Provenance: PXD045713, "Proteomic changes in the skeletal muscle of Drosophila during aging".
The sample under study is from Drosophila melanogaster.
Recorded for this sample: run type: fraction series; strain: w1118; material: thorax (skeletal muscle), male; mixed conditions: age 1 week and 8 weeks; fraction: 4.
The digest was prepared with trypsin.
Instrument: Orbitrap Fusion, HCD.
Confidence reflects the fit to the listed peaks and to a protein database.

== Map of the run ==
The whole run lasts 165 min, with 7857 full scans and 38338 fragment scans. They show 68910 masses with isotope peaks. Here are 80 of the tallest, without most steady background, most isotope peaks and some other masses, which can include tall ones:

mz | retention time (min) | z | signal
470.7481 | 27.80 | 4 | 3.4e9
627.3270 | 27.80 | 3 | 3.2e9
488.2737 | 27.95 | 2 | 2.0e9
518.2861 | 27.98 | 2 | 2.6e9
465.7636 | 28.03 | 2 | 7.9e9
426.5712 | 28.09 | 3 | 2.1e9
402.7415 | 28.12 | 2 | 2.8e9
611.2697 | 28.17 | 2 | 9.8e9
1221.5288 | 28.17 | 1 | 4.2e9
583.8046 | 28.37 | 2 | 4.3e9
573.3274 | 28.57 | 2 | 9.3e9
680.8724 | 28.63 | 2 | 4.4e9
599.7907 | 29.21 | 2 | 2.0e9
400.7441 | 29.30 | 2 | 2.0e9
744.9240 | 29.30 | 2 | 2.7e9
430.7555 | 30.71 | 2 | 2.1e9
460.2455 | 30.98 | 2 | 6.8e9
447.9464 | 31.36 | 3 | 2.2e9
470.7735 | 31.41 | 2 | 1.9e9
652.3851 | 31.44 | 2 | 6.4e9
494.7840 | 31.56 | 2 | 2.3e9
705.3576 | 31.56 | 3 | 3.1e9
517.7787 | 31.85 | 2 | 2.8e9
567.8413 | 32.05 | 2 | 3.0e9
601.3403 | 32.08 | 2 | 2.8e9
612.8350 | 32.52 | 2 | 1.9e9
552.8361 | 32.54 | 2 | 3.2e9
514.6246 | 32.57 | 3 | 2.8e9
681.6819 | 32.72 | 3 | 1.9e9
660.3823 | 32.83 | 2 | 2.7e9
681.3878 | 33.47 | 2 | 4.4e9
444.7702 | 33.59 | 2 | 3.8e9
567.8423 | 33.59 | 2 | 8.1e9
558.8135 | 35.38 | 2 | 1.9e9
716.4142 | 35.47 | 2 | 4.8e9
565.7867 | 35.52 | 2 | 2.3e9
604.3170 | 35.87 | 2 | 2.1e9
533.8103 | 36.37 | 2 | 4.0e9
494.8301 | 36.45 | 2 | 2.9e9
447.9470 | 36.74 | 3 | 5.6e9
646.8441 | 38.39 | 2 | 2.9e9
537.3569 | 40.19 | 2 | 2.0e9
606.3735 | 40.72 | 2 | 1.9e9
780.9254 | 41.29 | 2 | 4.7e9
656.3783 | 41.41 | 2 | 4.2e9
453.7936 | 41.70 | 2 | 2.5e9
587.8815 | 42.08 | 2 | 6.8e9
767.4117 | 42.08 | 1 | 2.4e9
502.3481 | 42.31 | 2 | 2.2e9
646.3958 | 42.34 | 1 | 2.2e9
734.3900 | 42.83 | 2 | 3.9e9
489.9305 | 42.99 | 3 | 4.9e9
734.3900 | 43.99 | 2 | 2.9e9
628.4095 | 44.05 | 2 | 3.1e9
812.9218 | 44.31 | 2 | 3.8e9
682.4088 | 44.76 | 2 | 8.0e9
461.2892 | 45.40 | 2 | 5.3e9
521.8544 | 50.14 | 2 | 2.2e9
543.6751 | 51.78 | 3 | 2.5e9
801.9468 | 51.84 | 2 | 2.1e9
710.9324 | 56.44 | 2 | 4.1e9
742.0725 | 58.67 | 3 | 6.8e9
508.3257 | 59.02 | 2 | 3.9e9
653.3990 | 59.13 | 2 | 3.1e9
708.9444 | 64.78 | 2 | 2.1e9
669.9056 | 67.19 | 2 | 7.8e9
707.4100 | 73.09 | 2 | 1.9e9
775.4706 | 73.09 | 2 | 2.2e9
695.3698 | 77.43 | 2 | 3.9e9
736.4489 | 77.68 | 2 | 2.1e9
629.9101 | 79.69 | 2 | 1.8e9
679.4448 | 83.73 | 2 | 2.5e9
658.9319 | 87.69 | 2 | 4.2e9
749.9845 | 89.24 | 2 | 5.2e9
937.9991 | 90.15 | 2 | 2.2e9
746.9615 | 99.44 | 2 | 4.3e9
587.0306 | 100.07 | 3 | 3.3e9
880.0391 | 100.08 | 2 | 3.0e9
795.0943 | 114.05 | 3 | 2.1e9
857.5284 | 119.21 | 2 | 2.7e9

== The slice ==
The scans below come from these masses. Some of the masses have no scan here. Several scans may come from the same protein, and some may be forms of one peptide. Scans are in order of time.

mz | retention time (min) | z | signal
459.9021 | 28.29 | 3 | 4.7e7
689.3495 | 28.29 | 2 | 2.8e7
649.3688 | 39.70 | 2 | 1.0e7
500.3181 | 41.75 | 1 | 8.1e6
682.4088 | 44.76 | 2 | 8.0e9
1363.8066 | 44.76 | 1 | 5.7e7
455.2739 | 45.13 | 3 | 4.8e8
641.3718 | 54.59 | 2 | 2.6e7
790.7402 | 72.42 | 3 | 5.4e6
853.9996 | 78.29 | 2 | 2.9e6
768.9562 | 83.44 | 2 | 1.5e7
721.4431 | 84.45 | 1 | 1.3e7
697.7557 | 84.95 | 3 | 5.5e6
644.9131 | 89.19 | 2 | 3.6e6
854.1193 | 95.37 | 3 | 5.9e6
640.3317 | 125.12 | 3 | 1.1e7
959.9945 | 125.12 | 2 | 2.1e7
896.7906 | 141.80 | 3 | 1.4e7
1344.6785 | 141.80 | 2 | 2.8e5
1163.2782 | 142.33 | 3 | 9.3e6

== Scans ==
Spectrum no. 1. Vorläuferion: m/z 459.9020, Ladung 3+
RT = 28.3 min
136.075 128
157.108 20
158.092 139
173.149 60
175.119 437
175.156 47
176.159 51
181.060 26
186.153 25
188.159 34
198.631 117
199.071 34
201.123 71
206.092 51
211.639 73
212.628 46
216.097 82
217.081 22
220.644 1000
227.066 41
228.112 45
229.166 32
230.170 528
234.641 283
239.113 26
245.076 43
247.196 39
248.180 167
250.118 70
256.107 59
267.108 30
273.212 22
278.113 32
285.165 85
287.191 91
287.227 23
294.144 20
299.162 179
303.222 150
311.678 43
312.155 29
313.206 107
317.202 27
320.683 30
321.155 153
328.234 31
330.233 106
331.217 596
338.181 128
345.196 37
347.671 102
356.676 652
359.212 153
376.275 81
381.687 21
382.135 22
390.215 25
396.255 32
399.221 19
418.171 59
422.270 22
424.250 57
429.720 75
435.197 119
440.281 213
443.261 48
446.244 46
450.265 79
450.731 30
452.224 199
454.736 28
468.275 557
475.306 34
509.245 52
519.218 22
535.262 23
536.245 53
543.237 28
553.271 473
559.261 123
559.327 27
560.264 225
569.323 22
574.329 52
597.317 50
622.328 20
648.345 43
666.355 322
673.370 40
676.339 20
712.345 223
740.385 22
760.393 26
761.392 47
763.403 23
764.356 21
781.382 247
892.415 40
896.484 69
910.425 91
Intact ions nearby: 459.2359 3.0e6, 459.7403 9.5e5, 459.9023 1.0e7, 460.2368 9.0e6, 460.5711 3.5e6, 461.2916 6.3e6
First choice: [TMT6plex]-THEDLTNYR, firm
Protein: General odorant-binding protein 99b (Obp99b, Q9VAI6)
Interpreted peaks: 136.08 is imm. Y | 157.11 is y1-H2O | 158.09 is y1-NH3 | 175.12 is y1 | 216.10 is internal TN | 217.08 is internal ED-CO | 227.07 is internal ED-H2O | 230.17 is whole tag | 234.64 is b2++ | 239.11 is internal HE-CO | 245.08 is internal ED | 250.12 is internal NY-CO | 267.11 is internal HE | 278.11 is internal NY | 299.16 is b3++ | 303.22 is a1 | 321.16 is y2-NH3 | 331.22 is b1 | 338.18 is y2 | 347.67 is b4-H2O++ | 356.68 is b4++ | 382.14 is internal HED | 435.20 is y3-NH3 | 440.28 is a2 | 450.27 is b2-H2O | 452.22 is y3 | 454.74 is b6-H2O++ | 468.28 is b2 | 535.26 is y4-H2O | 536.25 is y4-NH3 | 553.27 is y4 | 569.32 is a3 | 597.32 is b3 | 648.35 is y5-H2O | 666.36 is y5 | 712.35 is b4 | 764.36 is y6-NH3 | 781.38 is y6 | 892.42 is y7-H2O | 910.43 is y7

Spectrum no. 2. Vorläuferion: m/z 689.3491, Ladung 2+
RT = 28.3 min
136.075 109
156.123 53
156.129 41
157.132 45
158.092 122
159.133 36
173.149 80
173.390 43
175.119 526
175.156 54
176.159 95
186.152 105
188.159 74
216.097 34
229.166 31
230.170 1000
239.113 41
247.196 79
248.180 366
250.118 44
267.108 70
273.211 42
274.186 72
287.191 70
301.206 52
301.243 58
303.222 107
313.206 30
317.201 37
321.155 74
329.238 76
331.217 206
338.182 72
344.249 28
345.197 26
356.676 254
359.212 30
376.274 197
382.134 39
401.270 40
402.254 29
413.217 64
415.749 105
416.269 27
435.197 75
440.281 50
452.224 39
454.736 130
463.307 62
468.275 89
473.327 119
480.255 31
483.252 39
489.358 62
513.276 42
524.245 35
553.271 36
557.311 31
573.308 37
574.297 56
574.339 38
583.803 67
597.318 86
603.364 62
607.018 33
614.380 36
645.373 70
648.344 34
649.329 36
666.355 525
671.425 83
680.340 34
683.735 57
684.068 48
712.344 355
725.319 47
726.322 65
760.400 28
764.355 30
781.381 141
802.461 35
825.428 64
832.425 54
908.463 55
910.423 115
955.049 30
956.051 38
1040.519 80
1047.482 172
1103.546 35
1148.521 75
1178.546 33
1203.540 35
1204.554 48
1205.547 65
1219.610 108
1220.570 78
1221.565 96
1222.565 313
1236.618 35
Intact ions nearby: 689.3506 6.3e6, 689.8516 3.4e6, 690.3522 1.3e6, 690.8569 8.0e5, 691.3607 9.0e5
Same neutral mass as scan 1, at another charge and at about the same time. Shared peaks include scan 1's b4++, y1, y2, y3, y4, y5, y6 and y7.
First choice: [TMT6plex]-THEDLTNYR, firm
Protein: General odorant-binding protein 99b (Obp99b, Q9VAI6)
Interpreted peaks: 136.08 is imm. Y | 158.09 is y1-NH3 | 175.12 is y1 | 216.10 is internal TN | 230.17 is whole tag | 239.11 is internal HE-CO | 267.11 is internal HE | 303.22 is a1 | 321.16 is y2-NH3 | 331.22 is b1 | 338.18 is y2 | 356.68 is b4++ | 382.13 is internal HED | 413.22 is b5++ | 435.20 is y3-NH3 | 440.28 is a2 | 452.22 is y3 | 454.74 is b6-H2O++ | 468.28 is b2 | 524.25 is y8++ | 553.27 is y4 | 597.32 is b3 | 648.34 is y5-H2O | 649.33 is y5-NH3 | 666.36 is y5 | 680.34 is precursor-H2O++ | 712.34 is b4 | 764.36 is y6-NH3 | 781.38 is y6 | 825.43 is b5 | 908.46 is b6-H2O | 910.42 is y7 | 1040.52 is b7 | 1047.48 is y8

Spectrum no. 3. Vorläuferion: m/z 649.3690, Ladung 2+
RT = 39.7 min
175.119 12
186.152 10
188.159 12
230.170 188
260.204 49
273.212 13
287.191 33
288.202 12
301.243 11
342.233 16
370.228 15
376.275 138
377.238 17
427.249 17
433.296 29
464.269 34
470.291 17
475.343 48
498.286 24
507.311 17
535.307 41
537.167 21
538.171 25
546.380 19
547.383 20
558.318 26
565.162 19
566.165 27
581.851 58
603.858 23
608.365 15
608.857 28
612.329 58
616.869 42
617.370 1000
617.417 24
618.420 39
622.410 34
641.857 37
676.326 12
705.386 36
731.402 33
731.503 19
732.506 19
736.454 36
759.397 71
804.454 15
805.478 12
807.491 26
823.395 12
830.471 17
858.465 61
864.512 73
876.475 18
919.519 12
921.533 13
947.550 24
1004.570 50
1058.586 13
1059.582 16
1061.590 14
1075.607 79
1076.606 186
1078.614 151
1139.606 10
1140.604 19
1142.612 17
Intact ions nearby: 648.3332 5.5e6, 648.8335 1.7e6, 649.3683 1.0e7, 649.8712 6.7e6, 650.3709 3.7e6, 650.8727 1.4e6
First choice: [TMT6plex]-GM[Oxidation]GANFVK[TMT6plex], good
Protein: GH10454p (Dmel\CG10562, Q961Q8)
Interpreted peaks: 230.17 is whole tag | 287.19 is b1 | 370.23 is b2-CH4SO | 376.28 is y1 | 427.25 is b3-CH4SO | 475.34 is y2 | 498.29 is b4-CH4SO | 612.33 is b5-CH4SO | 617.37 is precursor-CH4SO++ | 622.41 is y3 | 676.33 is b5 | 736.45 is y4 | 759.40 is b6-CH4SO | 807.49 is y5 | 823.40 is b6 | 858.47 is b7-CH4SO | 864.51 is y6 | 947.55 is y7-CH4SO

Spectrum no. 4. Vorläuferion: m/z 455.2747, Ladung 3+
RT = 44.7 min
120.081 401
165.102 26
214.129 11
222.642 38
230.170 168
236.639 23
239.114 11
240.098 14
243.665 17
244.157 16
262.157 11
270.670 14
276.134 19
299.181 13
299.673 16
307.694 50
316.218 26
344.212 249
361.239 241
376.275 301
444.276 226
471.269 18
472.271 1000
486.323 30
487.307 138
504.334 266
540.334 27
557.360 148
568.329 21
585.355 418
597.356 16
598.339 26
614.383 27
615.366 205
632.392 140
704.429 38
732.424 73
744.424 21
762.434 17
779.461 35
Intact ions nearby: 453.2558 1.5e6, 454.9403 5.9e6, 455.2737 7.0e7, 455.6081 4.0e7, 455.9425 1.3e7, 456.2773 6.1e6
First choice: [TMT6plex]-NQLFQQK[TMT6plex], firm
Protein: Myosin heavy chain, muscle (Mhc, P05661)
Interpreted peaks: 120.08 is imm. F | 230.17 is whole tag | 244.16 is y2-NH3++ | 276.13 is internal FQ | 316.22 is a1 | 344.21 is b1 | 376.28 is y1 | 444.28 is a2 | 472.27 is b2 | 486.32 is y2-H2O | 487.31 is y2-NH3 | 504.33 is y2 | 557.36 is a3 | 568.33 is b3-NH3 | 585.36 is b3 | 614.38 is y3-H2O | 615.37 is y3-NH3 | 632.39 is y3 | 704.43 is a4 | 732.42 is b4 | 762.43 is y4-NH3 | 779.46 is y4

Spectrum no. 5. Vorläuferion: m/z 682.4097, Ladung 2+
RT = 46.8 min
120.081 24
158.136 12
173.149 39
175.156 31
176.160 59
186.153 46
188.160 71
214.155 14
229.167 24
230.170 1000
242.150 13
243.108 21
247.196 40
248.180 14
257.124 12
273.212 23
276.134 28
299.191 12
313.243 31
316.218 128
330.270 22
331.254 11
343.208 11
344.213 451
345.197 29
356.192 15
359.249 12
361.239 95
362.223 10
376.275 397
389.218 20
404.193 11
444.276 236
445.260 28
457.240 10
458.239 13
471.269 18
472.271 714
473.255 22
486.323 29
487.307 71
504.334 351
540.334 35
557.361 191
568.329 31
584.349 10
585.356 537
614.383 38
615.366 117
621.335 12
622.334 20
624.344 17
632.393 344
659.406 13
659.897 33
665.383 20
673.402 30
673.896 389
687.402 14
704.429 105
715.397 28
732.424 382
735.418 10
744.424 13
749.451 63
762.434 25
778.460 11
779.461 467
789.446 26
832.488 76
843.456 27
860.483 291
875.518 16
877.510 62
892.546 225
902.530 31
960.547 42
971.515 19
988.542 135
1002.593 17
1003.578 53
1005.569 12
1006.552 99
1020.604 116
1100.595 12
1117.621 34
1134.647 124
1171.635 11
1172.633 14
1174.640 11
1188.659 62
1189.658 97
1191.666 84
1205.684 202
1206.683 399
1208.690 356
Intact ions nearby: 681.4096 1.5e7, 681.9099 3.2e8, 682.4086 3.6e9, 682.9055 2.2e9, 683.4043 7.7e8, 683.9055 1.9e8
Same neutral mass as scan 4, at another charge, but 2 min later. Shared peaks include scan 4's b1, b2, b3, b4, y1, y2, y3 and y4.
First choice: [TMT6plex]-NQLFQQK[TMT6plex], firm
Protein: Myosin heavy chain, muscle (Mhc, P05661)
Interpreted peaks: 120.08 is imm. F | 214.16 is internal QL-CO | 230.17 is whole tag | 242.15 is internal QL | 257.12 is internal QQ | 276.13 is internal FQ | 316.22 is a1 | 344.21 is b1 | 359.25 is y1-NH3 | 376.28 is y1 | 389.22 is internal QLF | 404.19 is internal FQQ | 444.28 is a2 | 472.27 is b2 | 486.32 is y2-H2O | 487.31 is y2-NH3 | 504.33 is y2 | 557.36 is a3 | 568.33 is b3-NH3 | 585.36 is b3 | 614.38 is y3-H2O | 615.37 is y3-NH3 | 632.39 is y3 | 673.40 is precursor-H2O++ | 673.90 is precursor-NH3++ | 704.43 is a4 | 715.40 is b4-NH3 | 732.42 is b4 | 762.43 is y4-NH3 | 779.46 is y4 | 832.49 is a5 | 843.46 is b5-NH3 | 860.48 is b5 | 875.52 is y5-NH3 | 892.55 is y5 | 960.55 is a6 | 971.52 is b6-NH3 | 988.54 is b6 | 1003.58 is y6-NH3 | 1020.60 is y6

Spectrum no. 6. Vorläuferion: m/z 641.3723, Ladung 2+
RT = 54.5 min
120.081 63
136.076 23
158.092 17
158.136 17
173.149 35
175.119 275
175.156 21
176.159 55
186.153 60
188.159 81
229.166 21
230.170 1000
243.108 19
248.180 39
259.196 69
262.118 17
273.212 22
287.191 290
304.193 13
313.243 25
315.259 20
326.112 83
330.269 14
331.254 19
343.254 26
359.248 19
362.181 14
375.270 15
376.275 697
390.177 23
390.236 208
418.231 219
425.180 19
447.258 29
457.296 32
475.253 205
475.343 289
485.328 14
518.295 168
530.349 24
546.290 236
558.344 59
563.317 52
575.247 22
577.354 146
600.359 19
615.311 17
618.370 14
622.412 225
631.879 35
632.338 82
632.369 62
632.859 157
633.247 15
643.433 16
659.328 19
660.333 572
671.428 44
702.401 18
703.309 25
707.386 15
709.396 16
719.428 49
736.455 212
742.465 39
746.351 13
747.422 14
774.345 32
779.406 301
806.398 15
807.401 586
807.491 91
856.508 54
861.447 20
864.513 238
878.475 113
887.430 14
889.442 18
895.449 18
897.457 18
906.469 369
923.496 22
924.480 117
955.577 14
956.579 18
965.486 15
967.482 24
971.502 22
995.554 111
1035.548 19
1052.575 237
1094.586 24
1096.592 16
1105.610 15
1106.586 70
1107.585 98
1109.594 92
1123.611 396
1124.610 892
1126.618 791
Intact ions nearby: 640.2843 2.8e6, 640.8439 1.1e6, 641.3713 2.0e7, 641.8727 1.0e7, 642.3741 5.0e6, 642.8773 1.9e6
Compared with scan 3, this peptide measures about 15.99 Da lighter. Recurring here: that scan's b1, y1, y2, y3, y4, y5 and y6. Moved by the same mass: that scan's b5 to 660.33, b6 to 807.40.
First choice: [TMT6plex]-GMGANFVK[TMT6plex], firm
Protein: GH10454p (Dmel\CG10562, Q961Q8)
Interpreted peaks: 120.08 is imm. F | 230.17 is whole tag | 243.11 is internal GAN | 259.20 is a1 | 262.12 is internal NF | 287.19 is b1 | 359.25 is y1-NH3 | 376.28 is y1 | 390.18 is internal GANF | 390.24 is a2 | 418.23 is b2 | 447.26 is a3 | 475.25 is b3 | 475.34 is y2 | 518.30 is a4 | 546.29 is b4 | 622.41 is y3 | 632.34 is a5 | 632.37 is precursor-H2O++ | 632.86 is precursor-NH3++ | 660.33 is b5 | 719.43 is y4-NH3 | 736.46 is y4 | 779.41 is a6 | 807.40 is b6 | 807.49 is y5 | 864.51 is y6 | 878.48 is a7 | 889.44 is b7-NH3 | 906.47 is b7 | 995.55 is y7

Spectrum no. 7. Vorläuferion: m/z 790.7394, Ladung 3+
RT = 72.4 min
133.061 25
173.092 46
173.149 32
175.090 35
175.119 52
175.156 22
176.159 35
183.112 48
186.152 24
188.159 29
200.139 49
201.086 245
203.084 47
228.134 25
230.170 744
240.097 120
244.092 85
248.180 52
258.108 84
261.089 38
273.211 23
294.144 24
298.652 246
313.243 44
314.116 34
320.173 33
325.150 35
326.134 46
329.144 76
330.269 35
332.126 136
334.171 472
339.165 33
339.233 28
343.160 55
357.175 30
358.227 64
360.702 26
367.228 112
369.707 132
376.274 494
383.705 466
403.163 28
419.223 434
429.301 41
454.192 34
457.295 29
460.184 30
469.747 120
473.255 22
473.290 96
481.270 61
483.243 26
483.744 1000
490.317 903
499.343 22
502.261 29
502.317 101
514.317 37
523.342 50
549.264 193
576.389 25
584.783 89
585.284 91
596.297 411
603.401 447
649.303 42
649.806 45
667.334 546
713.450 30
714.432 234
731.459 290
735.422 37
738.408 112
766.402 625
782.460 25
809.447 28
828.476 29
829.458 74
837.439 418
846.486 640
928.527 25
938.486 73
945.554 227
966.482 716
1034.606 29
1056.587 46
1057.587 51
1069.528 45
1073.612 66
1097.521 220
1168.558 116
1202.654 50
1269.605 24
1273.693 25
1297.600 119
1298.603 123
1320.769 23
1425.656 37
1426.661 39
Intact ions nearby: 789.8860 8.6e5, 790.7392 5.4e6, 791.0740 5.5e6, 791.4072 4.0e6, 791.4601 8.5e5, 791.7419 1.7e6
First choice: [TMT6plex]-HNDAVAEMAEQVDQLNK[TMT6plex], firm
Protein: Myosin heavy chain, muscle (Mhc, P05661)
Interpreted peaks: 173.09 is internal AE-CO | 175.09 is internal MA-CO | 200.14 is internal QV-CO | 201.09 is internal AE | 203.08 is internal MA | 228.13 is internal QV | 230.17 is whole tag | 240.10 is internal EQ-H2O | 244.09 is internal DQ | 258.11 is internal EQ | 261.09 is internal EM | 298.65 is b3++ | 314.12 is internal AEM-H2O | 329.14 is internal AEQ | 332.13 is internal AEM | 334.17 is b4++ | 339.17 is internal EQV-H2O | 339.23 is a1 | 343.16 is internal QVD | 357.18 is internal EQV | 367.23 is b1 | 376.27 is y1 | 383.71 is b5++ | 403.16 is internal AEMA | 419.22 is b6++ | 460.18 is internal MAEQ | 481.27 is b2 | 483.74 is b7++ | 490.32 is y2 | 549.26 is b8++ | 584.78 is b9++ | 585.28 is b9++ M+1 | 596.30 is b3 | 603.40 is y3 | 649.30 is b10++ | 649.81 is b10++ M+1 | 667.33 is b4 | 713.45 is y4-H2O | 714.43 is y4-NH3 | 731.46 is y4 | 738.41 is a5 | 766.40 is b5 | 809.45 is a6 | 828.48 is y5-H2O | 829.46 is y5-NH3 | 837.44 is b6 | 846.49 is y5 | 928.53 is y6-NH3 | 938.49 is a7 | 945.55 is y6 | 966.48 is b7 | 1056.59 is y7-NH3 | 1057.59 is y7-NH3 M+1 | 1069.53 is a8 | 1073.61 is y7 | 1097.52 is b8 | 1168.56 is b9 | 1202.65 is y8 | 1269.61 is a10 | 1273.69 is y9 | 1297.60 is b10 | 1298.60 is b10 M+1 | 1425.66 is b11 | 1426.66 is b11 M+1

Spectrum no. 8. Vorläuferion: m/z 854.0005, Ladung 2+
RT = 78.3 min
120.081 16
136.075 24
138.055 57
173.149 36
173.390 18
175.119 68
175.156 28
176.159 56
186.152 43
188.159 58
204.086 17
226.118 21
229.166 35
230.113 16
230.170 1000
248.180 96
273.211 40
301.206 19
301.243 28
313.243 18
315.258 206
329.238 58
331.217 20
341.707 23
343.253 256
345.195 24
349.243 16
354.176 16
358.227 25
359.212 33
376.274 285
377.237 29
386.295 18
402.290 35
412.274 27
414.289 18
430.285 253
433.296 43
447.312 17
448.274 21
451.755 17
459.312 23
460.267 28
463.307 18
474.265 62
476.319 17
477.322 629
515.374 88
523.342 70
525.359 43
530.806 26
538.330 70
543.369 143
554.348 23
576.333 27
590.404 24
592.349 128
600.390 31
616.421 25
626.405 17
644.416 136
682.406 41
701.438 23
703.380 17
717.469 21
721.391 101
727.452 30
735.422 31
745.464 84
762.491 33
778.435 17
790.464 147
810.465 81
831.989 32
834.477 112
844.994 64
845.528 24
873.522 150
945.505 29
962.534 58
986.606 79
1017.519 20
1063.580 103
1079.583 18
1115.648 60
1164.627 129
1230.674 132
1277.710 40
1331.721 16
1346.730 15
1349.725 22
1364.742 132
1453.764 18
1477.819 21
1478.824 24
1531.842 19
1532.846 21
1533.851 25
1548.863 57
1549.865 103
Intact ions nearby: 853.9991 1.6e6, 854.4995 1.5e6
First choice: [TMT6plex]-ISLTTQLEDTK[TMT6plex], firm
Protein: Myosin heavy chain, muscle (Mhc, P05661)
Interpreted peaks: 230.11 is internal TQ | 230.17 is whole tag | 315.26 is a1 | 343.25 is b1 | 376.27 is y1 | 402.29 is a2 | 412.27 is b2-H2O | 430.29 is b2 | 459.31 is y2-H2O | 477.32 is y2 | 515.37 is a3 | 525.36 is b3-H2O | 543.37 is b3 | 592.35 is y3 | 616.42 is a4 | 626.41 is b4-H2O | 644.42 is b4 | 703.38 is y4-H2O | 717.47 is a5 | 721.39 is y4 | 727.45 is b5-H2O | 745.46 is b5 | 834.48 is y5 | 844.99 is precursor-H2O++ | 845.53 is a6 | 873.52 is b6 | 945.51 is y6-NH3 | 962.53 is y6 | 986.61 is b7 | 1063.58 is y7 | 1115.65 is b8 | 1164.63 is y8 | 1230.67 is b9 | 1277.71 is y9 | 1331.72 is b10 | 1346.73 is y10-H2O | 1364.74 is y10

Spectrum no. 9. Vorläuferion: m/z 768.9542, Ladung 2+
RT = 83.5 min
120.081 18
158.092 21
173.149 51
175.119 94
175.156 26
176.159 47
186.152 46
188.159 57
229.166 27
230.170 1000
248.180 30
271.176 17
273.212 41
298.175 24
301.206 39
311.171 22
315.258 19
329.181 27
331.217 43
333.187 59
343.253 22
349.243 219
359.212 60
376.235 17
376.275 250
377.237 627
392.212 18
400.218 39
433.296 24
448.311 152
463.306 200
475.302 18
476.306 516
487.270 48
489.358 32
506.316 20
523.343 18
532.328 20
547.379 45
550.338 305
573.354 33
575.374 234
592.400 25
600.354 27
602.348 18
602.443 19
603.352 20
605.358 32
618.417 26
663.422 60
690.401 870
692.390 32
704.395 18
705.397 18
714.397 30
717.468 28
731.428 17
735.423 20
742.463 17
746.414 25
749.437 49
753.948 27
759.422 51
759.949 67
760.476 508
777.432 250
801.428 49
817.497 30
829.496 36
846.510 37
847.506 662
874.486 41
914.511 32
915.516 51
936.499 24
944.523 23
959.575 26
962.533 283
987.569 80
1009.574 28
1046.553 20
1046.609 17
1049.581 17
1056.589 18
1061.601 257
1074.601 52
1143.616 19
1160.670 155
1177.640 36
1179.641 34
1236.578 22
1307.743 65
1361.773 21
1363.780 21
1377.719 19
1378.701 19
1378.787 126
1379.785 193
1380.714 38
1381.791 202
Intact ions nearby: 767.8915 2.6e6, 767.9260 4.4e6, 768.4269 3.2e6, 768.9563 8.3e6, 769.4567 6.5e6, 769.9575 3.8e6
First choice: [TMT6plex]-FVVDSPLSSK[TMT6plex], firm
Protein: EG:152A3.3 protein (EG:152A3.3, O46052)
Interpreted peaks: 120.08 is imm. F | 230.17 is whole tag | 298.18 is internal SPL | 349.24 is a1 | 376.28 is y1 | 377.24 is b1 | 448.31 is a2 | 463.31 is y2 | 476.31 is b2 | 532.33 is y3-H2O | 547.38 is a3 | 550.34 is y3 | 575.37 is b3 | 663.42 is y4 | 690.40 is b4 | 742.46 is y5-H2O | 749.44 is a5 | 759.42 is b5-H2O | 759.95 is precursor-H2O++ | 760.48 is y5 | 777.43 is b5 | 829.50 is y6-H2O | 847.51 is y6 | 874.49 is b6 | 944.52 is y7-H2O | 959.58 is a7 | 962.53 is y7 | 987.57 is b7 | 1046.61 is a8 | 1056.59 is b8-H2O | 1061.60 is y8 | 1074.60 is b8 | 1143.62 is b9-H2O | 1160.67 is y9
Likely interfering peptide: [TMT6plex]-EQLNSLMTTLR/2 at m/z 767.93, with 175.12 is y1 | 487.27 is b2 | 600.35 is b3 | 714.40 is b4 | 801.43 is b5 | 914.51 is b6

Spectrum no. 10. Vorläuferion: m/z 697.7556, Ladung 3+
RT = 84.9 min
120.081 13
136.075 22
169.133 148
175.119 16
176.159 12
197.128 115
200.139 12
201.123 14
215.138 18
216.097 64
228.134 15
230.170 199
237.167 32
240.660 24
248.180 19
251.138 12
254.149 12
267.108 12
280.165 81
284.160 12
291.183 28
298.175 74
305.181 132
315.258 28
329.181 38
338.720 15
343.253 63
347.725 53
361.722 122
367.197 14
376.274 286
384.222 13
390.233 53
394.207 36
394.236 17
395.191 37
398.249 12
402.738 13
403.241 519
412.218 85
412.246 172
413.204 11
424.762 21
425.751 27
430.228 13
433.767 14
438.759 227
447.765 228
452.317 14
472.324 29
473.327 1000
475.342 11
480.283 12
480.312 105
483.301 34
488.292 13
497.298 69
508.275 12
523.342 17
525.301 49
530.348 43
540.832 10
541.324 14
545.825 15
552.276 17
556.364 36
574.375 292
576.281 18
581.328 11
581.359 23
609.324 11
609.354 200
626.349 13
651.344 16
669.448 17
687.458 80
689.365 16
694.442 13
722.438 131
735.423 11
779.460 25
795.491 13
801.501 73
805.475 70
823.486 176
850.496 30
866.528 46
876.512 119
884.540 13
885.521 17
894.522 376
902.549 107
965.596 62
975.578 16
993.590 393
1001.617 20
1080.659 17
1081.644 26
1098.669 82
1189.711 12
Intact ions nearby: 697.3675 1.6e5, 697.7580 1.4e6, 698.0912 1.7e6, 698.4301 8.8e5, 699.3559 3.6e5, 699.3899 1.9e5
First choice: [TMT6plex]-IHELTAVPVTNLTPK[TMT6plex], firm
Protein: ALG1, chitobiosyldiphosphodolichol beta-mannosyltransferase (Alg1, Q9VEE9)
Interpreted peaks: 169.13 is internal VP-CO | 197.13 is internal VP | 200.14 is internal NL-CO | 201.12 is internal VT | 215.14 is internal LT | 216.10 is internal TN | 228.13 is internal NL | 230.17 is whole tag | 237.17 is y2++ | 240.66 is b2++ | 267.11 is internal HE | 280.17 is internal PVT-H2O | 298.18 is internal PVT | 305.18 is b3++ | 315.26 is a1 | 329.18 is internal TNL | 343.25 is b1 | 361.72 is b4++ | 376.27 is y1 | 403.24 is b5-H2O++ | 412.22 is internal PVTN | 412.25 is b5++ | 430.23 is internal TNLT | 438.76 is b6-H2O++ | 447.77 is b6++ | 452.32 is a2 | 473.33 is y2 | 480.31 is b2 | 488.29 is b7-H2O++ | 497.30 is b7++ | 525.30 is internal PVTNL | 540.83 is y8-H2O++ | 541.32 is y8-NH3++ | 545.83 is b8++ | 556.36 is y3-H2O | 574.38 is y3 | 581.36 is a3 | 609.35 is b3 | 626.35 is internal PVTNLT | 669.45 is y4-H2O | 687.46 is y4 | 694.44 is a4 | 722.44 is b4 | 795.49 is a5 | 801.50 is y5 | 805.48 is b5-H2O | 823.49 is b5 | 866.53 is a6 | 876.51 is b6-H2O | 884.54 is y6-H2O | 885.52 is y6-NH3 | 894.52 is b6 | 902.55 is y6 | 965.60 is a7 | 975.58 is b7-H2O | 993.59 is b7 | 1001.62 is y7 | 1080.66 is y8-H2O | 1081.64 is y8-NH3 | 1098.67 is y8 | 1189.71 is b9

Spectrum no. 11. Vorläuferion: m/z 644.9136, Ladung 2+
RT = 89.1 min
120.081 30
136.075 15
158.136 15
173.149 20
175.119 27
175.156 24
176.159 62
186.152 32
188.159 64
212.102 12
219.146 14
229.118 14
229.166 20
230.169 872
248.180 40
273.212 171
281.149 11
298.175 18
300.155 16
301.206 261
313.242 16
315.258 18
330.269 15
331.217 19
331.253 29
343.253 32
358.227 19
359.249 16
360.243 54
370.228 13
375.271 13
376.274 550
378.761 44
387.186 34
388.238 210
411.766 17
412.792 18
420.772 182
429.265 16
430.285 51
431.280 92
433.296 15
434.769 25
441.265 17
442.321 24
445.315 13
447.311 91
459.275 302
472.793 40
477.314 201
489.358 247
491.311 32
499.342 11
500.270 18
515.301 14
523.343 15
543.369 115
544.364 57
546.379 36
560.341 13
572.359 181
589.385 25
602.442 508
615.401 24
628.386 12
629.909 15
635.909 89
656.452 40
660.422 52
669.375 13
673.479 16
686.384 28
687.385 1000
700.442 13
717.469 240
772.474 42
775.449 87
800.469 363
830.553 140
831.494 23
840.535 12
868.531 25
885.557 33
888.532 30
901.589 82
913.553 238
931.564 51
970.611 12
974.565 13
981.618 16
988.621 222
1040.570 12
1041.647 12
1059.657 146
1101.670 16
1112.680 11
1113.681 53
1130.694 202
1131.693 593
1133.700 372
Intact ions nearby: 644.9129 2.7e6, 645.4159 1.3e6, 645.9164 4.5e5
First choice: [TMT6plex]-ASALDLLK[TMT6plex], firm
Protein: Serine/threonine-protein kinase Pak (Pak, Q9VI13)
Interpreted peaks: 229.12 is internal LD | 230.17 is whole tag | 273.21 is a1 | 300.16 is internal ALD | 301.21 is b1 | 359.25 is y1-NH3 | 360.24 is a2 | 370.23 is b2-H2O | 376.27 is y1 | 387.19 is internal SALD | 388.24 is b2 | 431.28 is a3 | 441.27 is b3-H2O | 459.28 is b3 | 489.36 is y2 | 544.36 is a4 | 572.36 is b4 | 602.44 is y3 | 635.91 is precursor-H2O++ | 669.38 is b5-H2O | 687.39 is b5 | 700.44 is y4-NH3 | 717.47 is y4 | 772.47 is a6 | 800.47 is b6 | 830.55 is y5 | 885.56 is a7 | 901.59 is y6 | 913.55 is b7 | 970.61 is y7-H2O | 988.62 is y7

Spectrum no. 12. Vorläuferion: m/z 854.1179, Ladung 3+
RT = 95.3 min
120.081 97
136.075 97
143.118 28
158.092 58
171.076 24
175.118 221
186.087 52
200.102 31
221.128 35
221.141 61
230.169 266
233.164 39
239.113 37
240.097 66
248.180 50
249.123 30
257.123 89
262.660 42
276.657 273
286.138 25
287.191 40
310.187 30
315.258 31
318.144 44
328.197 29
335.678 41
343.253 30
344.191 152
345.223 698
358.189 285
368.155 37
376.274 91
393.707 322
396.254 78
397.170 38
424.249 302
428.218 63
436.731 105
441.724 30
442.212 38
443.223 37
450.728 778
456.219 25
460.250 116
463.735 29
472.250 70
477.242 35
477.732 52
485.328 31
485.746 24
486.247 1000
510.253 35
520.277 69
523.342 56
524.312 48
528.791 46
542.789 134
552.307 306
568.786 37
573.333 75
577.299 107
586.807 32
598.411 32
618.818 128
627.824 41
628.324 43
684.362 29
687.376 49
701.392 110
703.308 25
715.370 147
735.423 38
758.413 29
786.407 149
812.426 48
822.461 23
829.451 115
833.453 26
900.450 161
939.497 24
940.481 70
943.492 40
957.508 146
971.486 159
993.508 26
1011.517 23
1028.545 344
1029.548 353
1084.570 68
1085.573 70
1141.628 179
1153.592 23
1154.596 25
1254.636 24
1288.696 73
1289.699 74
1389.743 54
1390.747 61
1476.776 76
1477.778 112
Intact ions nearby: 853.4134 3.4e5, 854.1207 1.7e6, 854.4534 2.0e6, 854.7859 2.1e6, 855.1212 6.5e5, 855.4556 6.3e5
First choice: [TMT6plex]-GHQYANALSTFIAQQQIDGLR, firm
Protein: 6-phosphofructo 2-kinase/fructose 2,6-bisphosphatase long form (Pfrx, Q9VWH7)
Interpreted peaks: 120.08 is imm. F | 136.08 is imm. Y | 158.09 is y1-NH3 | 175.12 is y1 | 186.09 is internal AN | 200.10 is internal AQ | 221.13 is internal TF-CO | 230.17 is whole tag | 249.12 is internal TF | 257.12 is internal QQ | 276.66 is b3++ | 286.14 is internal IDG | 287.19 is b1 | 328.20 is y3-NH3 | 345.22 is y3 | 358.19 is b4++ | 393.71 is b5++ | 396.25 is a2 | 424.25 is b2 | 441.72 is b6-H2O++ | 442.21 is b6-NH3++ | 443.22 is y4-NH3 | 450.73 is b6++ | 456.22 is internal AQQQ | 460.25 is y4 | 477.24 is b7-H2O++ | 477.73 is b7-NH3++ | 486.25 is b7++ | 524.31 is a3 | 542.79 is b8++ | 552.31 is b3 | 573.33 is y5 | 577.30 is b9-H2O++ | 627.82 is b10-H2O++ | 628.32 is b10-H2O++ M+1 | 684.36 is y6-NH3 | 687.38 is a4 | 701.39 is y6 | 715.37 is b4 | 758.41 is a5 | 786.41 is b5 | 812.43 is y7-NH3 | 829.45 is y7 | 900.45 is b6 | 939.50 is y8-H2O | 940.48 is y8-NH3 | 943.49 is a7 | 957.51 is y8 | 971.49 is b7 | 1011.52 is y9-NH3 | 1028.55 is y9 | 1029.55 is y9 M+1 | 1084.57 is b8 | 1085.57 is b8 M+1 | 1141.63 is y10 | 1153.59 is b9-H2O | 1154.60 is b9-H2O M+1 | 1254.64 is b10-H2O | 1288.70 is y11 | 1289.70 is y11 M+1 | 1389.74 is y12 | 1390.75 is y12 M+1 | 1476.78 is y13 | 1477.78 is y13 M+1

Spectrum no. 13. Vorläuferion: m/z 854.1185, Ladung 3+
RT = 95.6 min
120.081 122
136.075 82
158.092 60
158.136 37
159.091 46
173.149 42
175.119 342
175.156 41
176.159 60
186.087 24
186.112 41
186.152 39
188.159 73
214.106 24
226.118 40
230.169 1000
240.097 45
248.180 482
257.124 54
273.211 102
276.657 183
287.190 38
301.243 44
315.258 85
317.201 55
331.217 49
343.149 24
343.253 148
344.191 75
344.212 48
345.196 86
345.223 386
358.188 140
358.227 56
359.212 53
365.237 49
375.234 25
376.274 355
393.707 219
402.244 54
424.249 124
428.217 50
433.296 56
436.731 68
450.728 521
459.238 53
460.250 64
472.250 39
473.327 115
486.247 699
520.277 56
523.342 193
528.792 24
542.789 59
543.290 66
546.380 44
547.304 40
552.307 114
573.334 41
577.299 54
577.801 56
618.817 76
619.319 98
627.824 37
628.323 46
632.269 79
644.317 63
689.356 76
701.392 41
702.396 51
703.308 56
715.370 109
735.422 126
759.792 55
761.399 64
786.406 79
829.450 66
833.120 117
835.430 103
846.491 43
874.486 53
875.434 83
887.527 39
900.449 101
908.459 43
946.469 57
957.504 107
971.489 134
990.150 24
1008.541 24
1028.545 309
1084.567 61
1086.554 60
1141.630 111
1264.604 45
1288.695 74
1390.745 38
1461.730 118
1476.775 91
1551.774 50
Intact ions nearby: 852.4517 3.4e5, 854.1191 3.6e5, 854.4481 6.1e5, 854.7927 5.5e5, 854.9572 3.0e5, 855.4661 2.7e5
The same precursor as scan 12 and at about the same time. The peaks in common include scan 12's y5, y6, y7, y8, y9, y10, y11 and y13.
First choice: [TMT6plex]-GHQYANALSTFIAQQQIDGLR, firm
Protein: 6-phosphofructo 2-kinase/fructose 2,6-bisphosphatase long form (Pfrx, Q9VWH7)
Interpreted peaks: 120.08 is imm. F | 136.08 is imm. Y | 158.09 is y1-NH3 | 175.12 is y1 | 186.09 is internal AN | 230.17 is whole tag | 257.12 is internal QQ | 276.66 is b3++ | 287.19 is b1 | 345.22 is y3 | 358.19 is b4++ | 393.71 is b5++ | 424.25 is b2 | 450.73 is b6++ | 460.25 is y4 | 486.25 is b7++ | 542.79 is b8++ | 543.29 is b8++ M+1 | 552.31 is b3 | 573.33 is y5 | 577.30 is b9-H2O++ | 577.80 is b9-H2O++ M+1 | 627.82 is b10-H2O++ | 628.32 is b10-H2O++ M+1 | 701.39 is y6 | 715.37 is b4 | 786.41 is b5 | 829.45 is y7 | 900.45 is b6 | 957.50 is y8 | 971.49 is b7 | 1028.55 is y9 | 1084.57 is b8 | 1141.63 is y10 | 1288.70 is y11 | 1476.78 is y13

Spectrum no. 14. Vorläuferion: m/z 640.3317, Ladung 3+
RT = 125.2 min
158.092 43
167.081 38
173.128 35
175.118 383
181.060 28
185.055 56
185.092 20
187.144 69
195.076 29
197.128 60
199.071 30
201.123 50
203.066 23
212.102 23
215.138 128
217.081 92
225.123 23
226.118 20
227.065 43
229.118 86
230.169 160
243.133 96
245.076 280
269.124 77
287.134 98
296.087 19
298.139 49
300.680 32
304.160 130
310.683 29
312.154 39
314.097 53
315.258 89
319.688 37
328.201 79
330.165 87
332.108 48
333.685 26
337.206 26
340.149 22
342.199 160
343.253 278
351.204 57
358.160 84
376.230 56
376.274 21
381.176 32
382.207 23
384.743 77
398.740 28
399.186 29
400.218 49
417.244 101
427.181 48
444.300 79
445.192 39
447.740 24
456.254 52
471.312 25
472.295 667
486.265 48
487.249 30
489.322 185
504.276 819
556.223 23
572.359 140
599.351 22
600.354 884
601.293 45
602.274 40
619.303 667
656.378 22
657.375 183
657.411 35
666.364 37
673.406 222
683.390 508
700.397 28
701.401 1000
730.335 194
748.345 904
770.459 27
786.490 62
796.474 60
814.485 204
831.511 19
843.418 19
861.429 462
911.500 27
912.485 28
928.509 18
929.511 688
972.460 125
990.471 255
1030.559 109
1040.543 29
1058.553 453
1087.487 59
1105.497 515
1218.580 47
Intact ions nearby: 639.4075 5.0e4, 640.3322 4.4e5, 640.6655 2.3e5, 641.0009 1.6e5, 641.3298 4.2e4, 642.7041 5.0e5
First choice: [TMT6plex]-LEQTLDELEDSLER, firm
Protein: Myosin heavy chain, muscle (Mhc, P05661)
Interpreted peaks: 158.09 is y1-NH3 | 173.13 is internal SL-CO | 175.12 is y1 | 185.06 is internal DS-H2O | 187.14 is internal TL-CO | 197.13 is internal TL-H2O | 201.12 is internal SL | 203.07 is internal DS | 215.14 is internal TL | 217.08 is internal DE-CO | 225.12 is internal EL-H2O | 227.07 is internal DE-H2O | 229.12 is internal LD | 230.17 is whole tag | 243.13 is internal EL | 245.08 is internal DE | 287.13 is y2-NH3 | 304.16 is y2 | 312.15 is internal TLD-H2O | 314.10 is internal EDS-H2O | 315.26 is a1 | 330.17 is internal TLD | 332.11 is internal EDS | 340.15 is internal LDE-H2O | 343.25 is b1 | 358.16 is internal LDE | 400.22 is y3-NH3 | 417.24 is y3 | 444.30 is a2 | 445.19 is internal LEDS | 472.30 is b2 | 486.27 is y4-H2O | 487.25 is y4-NH3 | 504.28 is y4 | 572.36 is a3 | 600.35 is b3 | 601.29 is y5-H2O | 602.27 is y5-NH3 | 619.30 is y5 | 673.41 is a4 | 683.39 is b4-H2O | 701.40 is b4 | 730.34 is y6-H2O | 748.35 is y6 | 786.49 is a5 | 796.47 is b5-H2O | 814.49 is b5 | 843.42 is y7-H2O | 861.43 is y7 | 911.50 is b6-H2O | 912.49 is b6-NH3 | 929.51 is b6 | 972.46 is y8-H2O | 990.47 is y8 | 1030.56 is a7 | 1040.54 is b7-H2O | 1058.55 is b7 | 1087.49 is y9-H2O | 1105.50 is y9 | 1218.58 is y10

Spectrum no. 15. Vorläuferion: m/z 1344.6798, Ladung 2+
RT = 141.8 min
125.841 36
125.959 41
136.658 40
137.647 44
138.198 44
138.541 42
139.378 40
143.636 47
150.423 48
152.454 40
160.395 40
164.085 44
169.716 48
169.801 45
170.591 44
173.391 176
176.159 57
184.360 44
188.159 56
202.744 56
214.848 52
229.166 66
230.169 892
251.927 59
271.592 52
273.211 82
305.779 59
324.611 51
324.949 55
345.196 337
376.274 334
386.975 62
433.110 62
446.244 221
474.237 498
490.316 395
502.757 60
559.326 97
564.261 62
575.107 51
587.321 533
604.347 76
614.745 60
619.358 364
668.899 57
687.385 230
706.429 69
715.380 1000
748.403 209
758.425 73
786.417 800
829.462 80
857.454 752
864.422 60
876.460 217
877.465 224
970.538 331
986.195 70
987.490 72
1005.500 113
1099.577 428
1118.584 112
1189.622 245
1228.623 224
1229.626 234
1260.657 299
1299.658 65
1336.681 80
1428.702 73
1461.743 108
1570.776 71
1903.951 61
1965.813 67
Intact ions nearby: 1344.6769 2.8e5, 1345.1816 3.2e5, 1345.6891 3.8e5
First choice: [TMT6plex]-DELQAALEEAEAALEQEENK[TMT6plex], firm
Protein: Myosin heavy chain, muscle (Mhc, P05661)
Interpreted peaks: 230.17 is whole tag | 345.20 is b1 | 376.27 is y1 | 446.24 is a2 | 474.24 is b2 | 490.32 is y2 | 559.33 is a3 | 587.32 is b3 | 619.36 is y3 | 687.39 is a4 | 715.38 is b4 | 748.40 is y4 | 758.43 is a5 | 786.42 is b5 | 829.46 is a6 | 857.45 is b6 | 876.46 is y5 | 877.47 is y5 M+1 | 970.54 is b7 | 987.49 is y16++ | 1005.50 is y6 | 1099.58 is b8 | 1118.58 is y7 | 1189.62 is y8 | 1228.62 is b9 | 1229.63 is b9 M+1 | 1260.66 is y9 | 1299.66 is b10 | 1428.70 is b11 | 1570.78 is b13

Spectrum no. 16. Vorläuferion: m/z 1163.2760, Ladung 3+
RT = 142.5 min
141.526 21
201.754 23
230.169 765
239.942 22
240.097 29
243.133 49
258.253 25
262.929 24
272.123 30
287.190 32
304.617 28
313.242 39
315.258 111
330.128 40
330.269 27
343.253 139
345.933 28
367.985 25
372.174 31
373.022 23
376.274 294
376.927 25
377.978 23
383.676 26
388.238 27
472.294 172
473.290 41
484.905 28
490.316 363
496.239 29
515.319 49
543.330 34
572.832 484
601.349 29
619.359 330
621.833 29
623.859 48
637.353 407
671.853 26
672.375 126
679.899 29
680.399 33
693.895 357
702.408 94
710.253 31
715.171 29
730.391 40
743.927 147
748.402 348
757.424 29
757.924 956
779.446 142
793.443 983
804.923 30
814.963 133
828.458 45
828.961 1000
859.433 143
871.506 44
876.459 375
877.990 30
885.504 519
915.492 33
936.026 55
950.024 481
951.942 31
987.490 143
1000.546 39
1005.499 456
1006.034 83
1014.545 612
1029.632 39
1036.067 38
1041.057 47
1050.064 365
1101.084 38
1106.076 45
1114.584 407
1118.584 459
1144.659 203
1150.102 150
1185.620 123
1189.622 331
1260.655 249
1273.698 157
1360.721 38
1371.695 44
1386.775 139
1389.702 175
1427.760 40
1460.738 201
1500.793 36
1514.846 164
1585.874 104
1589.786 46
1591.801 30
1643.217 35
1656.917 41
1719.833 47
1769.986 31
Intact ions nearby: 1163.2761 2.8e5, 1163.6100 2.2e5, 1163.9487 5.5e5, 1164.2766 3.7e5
Relative to scan 15, this peptide measures about 799.46 Da heavier. Recurring here: that scan's y3, y4, y5, y6, y7, y8, y9 and y16++. Shifted by that mass: scan 15's b1 to 1144.66 (b6 here), b2 to 1273.70 (b7 here), b3 to 1386.78 (b8 here), b4 to 1514.85 (b9 here), b5 to 1585.87 (b10 here).
First choice: [TMT6plex]-LEAEK[TMT6plex]DELQAALEEAEAALEQEENK[TMT6plex], firm
Protein: Myosin heavy chain, muscle (Mhc, P05661)
Interpreted peaks: 230.17 is whole tag | 243.13 is internal EL | 272.12 is internal AEA | 315.26 is a1 | 330.13 is internal EAE | 343.25 is b1 | 372.17 is internal LEE | 376.27 is y1 | 472.29 is b2 | 473.29 is y2-NH3 | 490.32 is y2 | 515.32 is b5++ | 543.33 is b3 | 572.83 is b6++ | 601.35 is y3-H2O | 619.36 is y3 | 621.83 is y9-H2O++ | 637.35 is b7++ | 672.38 is b4 | 693.90 is b8++ | 730.39 is y4-H2O | 748.40 is y4 | 757.92 is b9++ | 793.44 is b10++ | 828.96 is b11++ | 859.43 is y5-NH3 | 876.46 is y5 | 885.50 is b12++ | 950.02 is b13++ | 987.49 is y16++ | 1005.50 is y6 | 1006.03 is b14-NH3++ | 1014.55 is b14++ | 1029.63 is b5 | 1041.06 is b15-H2O++ | 1050.06 is b15++ | 1106.08 is b16-NH3++ | 1114.58 is b16++ | 1118.58 is y7 | 1144.66 is b6 | 1150.10 is b17++ | 1185.62 is b18++ | 1189.62 is y8 | 1260.66 is y9 | 1273.70 is b7 | 1371.70 is y10-H2O | 1386.78 is b8 | 1389.70 is y10 | 1460.74 is y11 | 1514.85 is b9 | 1585.87 is b10 | 1589.79 is y12 | 1656.92 is b11 | 1769.99 is b12

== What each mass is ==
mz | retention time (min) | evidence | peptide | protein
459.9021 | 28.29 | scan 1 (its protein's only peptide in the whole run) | [TMT6plex]-THEDLTNYR | Obp99b (rests on one peptide)
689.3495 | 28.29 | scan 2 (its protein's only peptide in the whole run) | [TMT6plex]-THEDLTNYR | Obp99b (rests on one peptide)
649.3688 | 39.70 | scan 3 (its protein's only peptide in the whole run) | [TMT6plex]-GM[Oxidation]GANFVK[TMT6plex] | GH10454p (Q961Q8) (rests on one peptide)
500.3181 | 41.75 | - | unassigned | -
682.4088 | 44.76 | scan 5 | [TMT6plex]-NQLFQQK[TMT6plex] | Mhc
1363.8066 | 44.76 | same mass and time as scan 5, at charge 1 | [TMT6plex]-NQLFQQK[TMT6plex] | Mhc
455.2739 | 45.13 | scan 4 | [TMT6plex]-NQLFQQK[TMT6plex] | Mhc
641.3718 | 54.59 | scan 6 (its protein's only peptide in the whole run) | [TMT6plex]-GMGANFVK[TMT6plex] | GH10454p (Q961Q8) (rests on one peptide)
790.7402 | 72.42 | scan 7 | [TMT6plex]-HNDAVAEMAEQVDQLNK[TMT6plex] | Mhc
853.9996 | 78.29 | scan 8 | [TMT6plex]-ISLTTQLEDTK[TMT6plex] | Mhc
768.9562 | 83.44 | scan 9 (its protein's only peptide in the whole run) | [TMT6plex]-FVVDSPLSSK[TMT6plex] | EG:152A3.3 (rests on one peptide)
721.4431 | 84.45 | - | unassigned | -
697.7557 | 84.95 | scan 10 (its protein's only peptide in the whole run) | [TMT6plex]-IHELTAVPVTNLTPK[TMT6plex] | Alg1 (rests on one peptide)
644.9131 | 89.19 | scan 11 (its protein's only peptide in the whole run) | [TMT6plex]-ASALDLLK[TMT6plex] | Pak (rests on one peptide)
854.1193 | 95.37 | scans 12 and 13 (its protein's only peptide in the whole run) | [TMT6plex]-GHQYANALSTFIAQQQIDGLR | Pfrx (rests on one peptide)
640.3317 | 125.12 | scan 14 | [TMT6plex]-LEQTLDELEDSLER | Mhc
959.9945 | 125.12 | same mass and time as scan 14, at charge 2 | [TMT6plex]-LEQTLDELEDSLER | Mhc
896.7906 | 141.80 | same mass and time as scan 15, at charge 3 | [TMT6plex]-DELQAALEEAEAALEQEENK[TMT6plex] | Mhc
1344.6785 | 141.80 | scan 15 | [TMT6plex]-DELQAALEEAEAALEQEENK[TMT6plex] | Mhc
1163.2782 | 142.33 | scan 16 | [TMT6plex]-LEAEK[TMT6plex]DELQAALEEAEAALEQEENK[TMT6plex] | Mhc

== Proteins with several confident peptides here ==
- Scans 4, 5, 7, 8, 14, 15 and 16: 6 peptides of Myosin heavy chain, muscle (Mhc, P05661). These scans cover residues 933-939, 1026-1039, 1195-1211, 1305-1315 and 1532-1556 of its 1962 residues.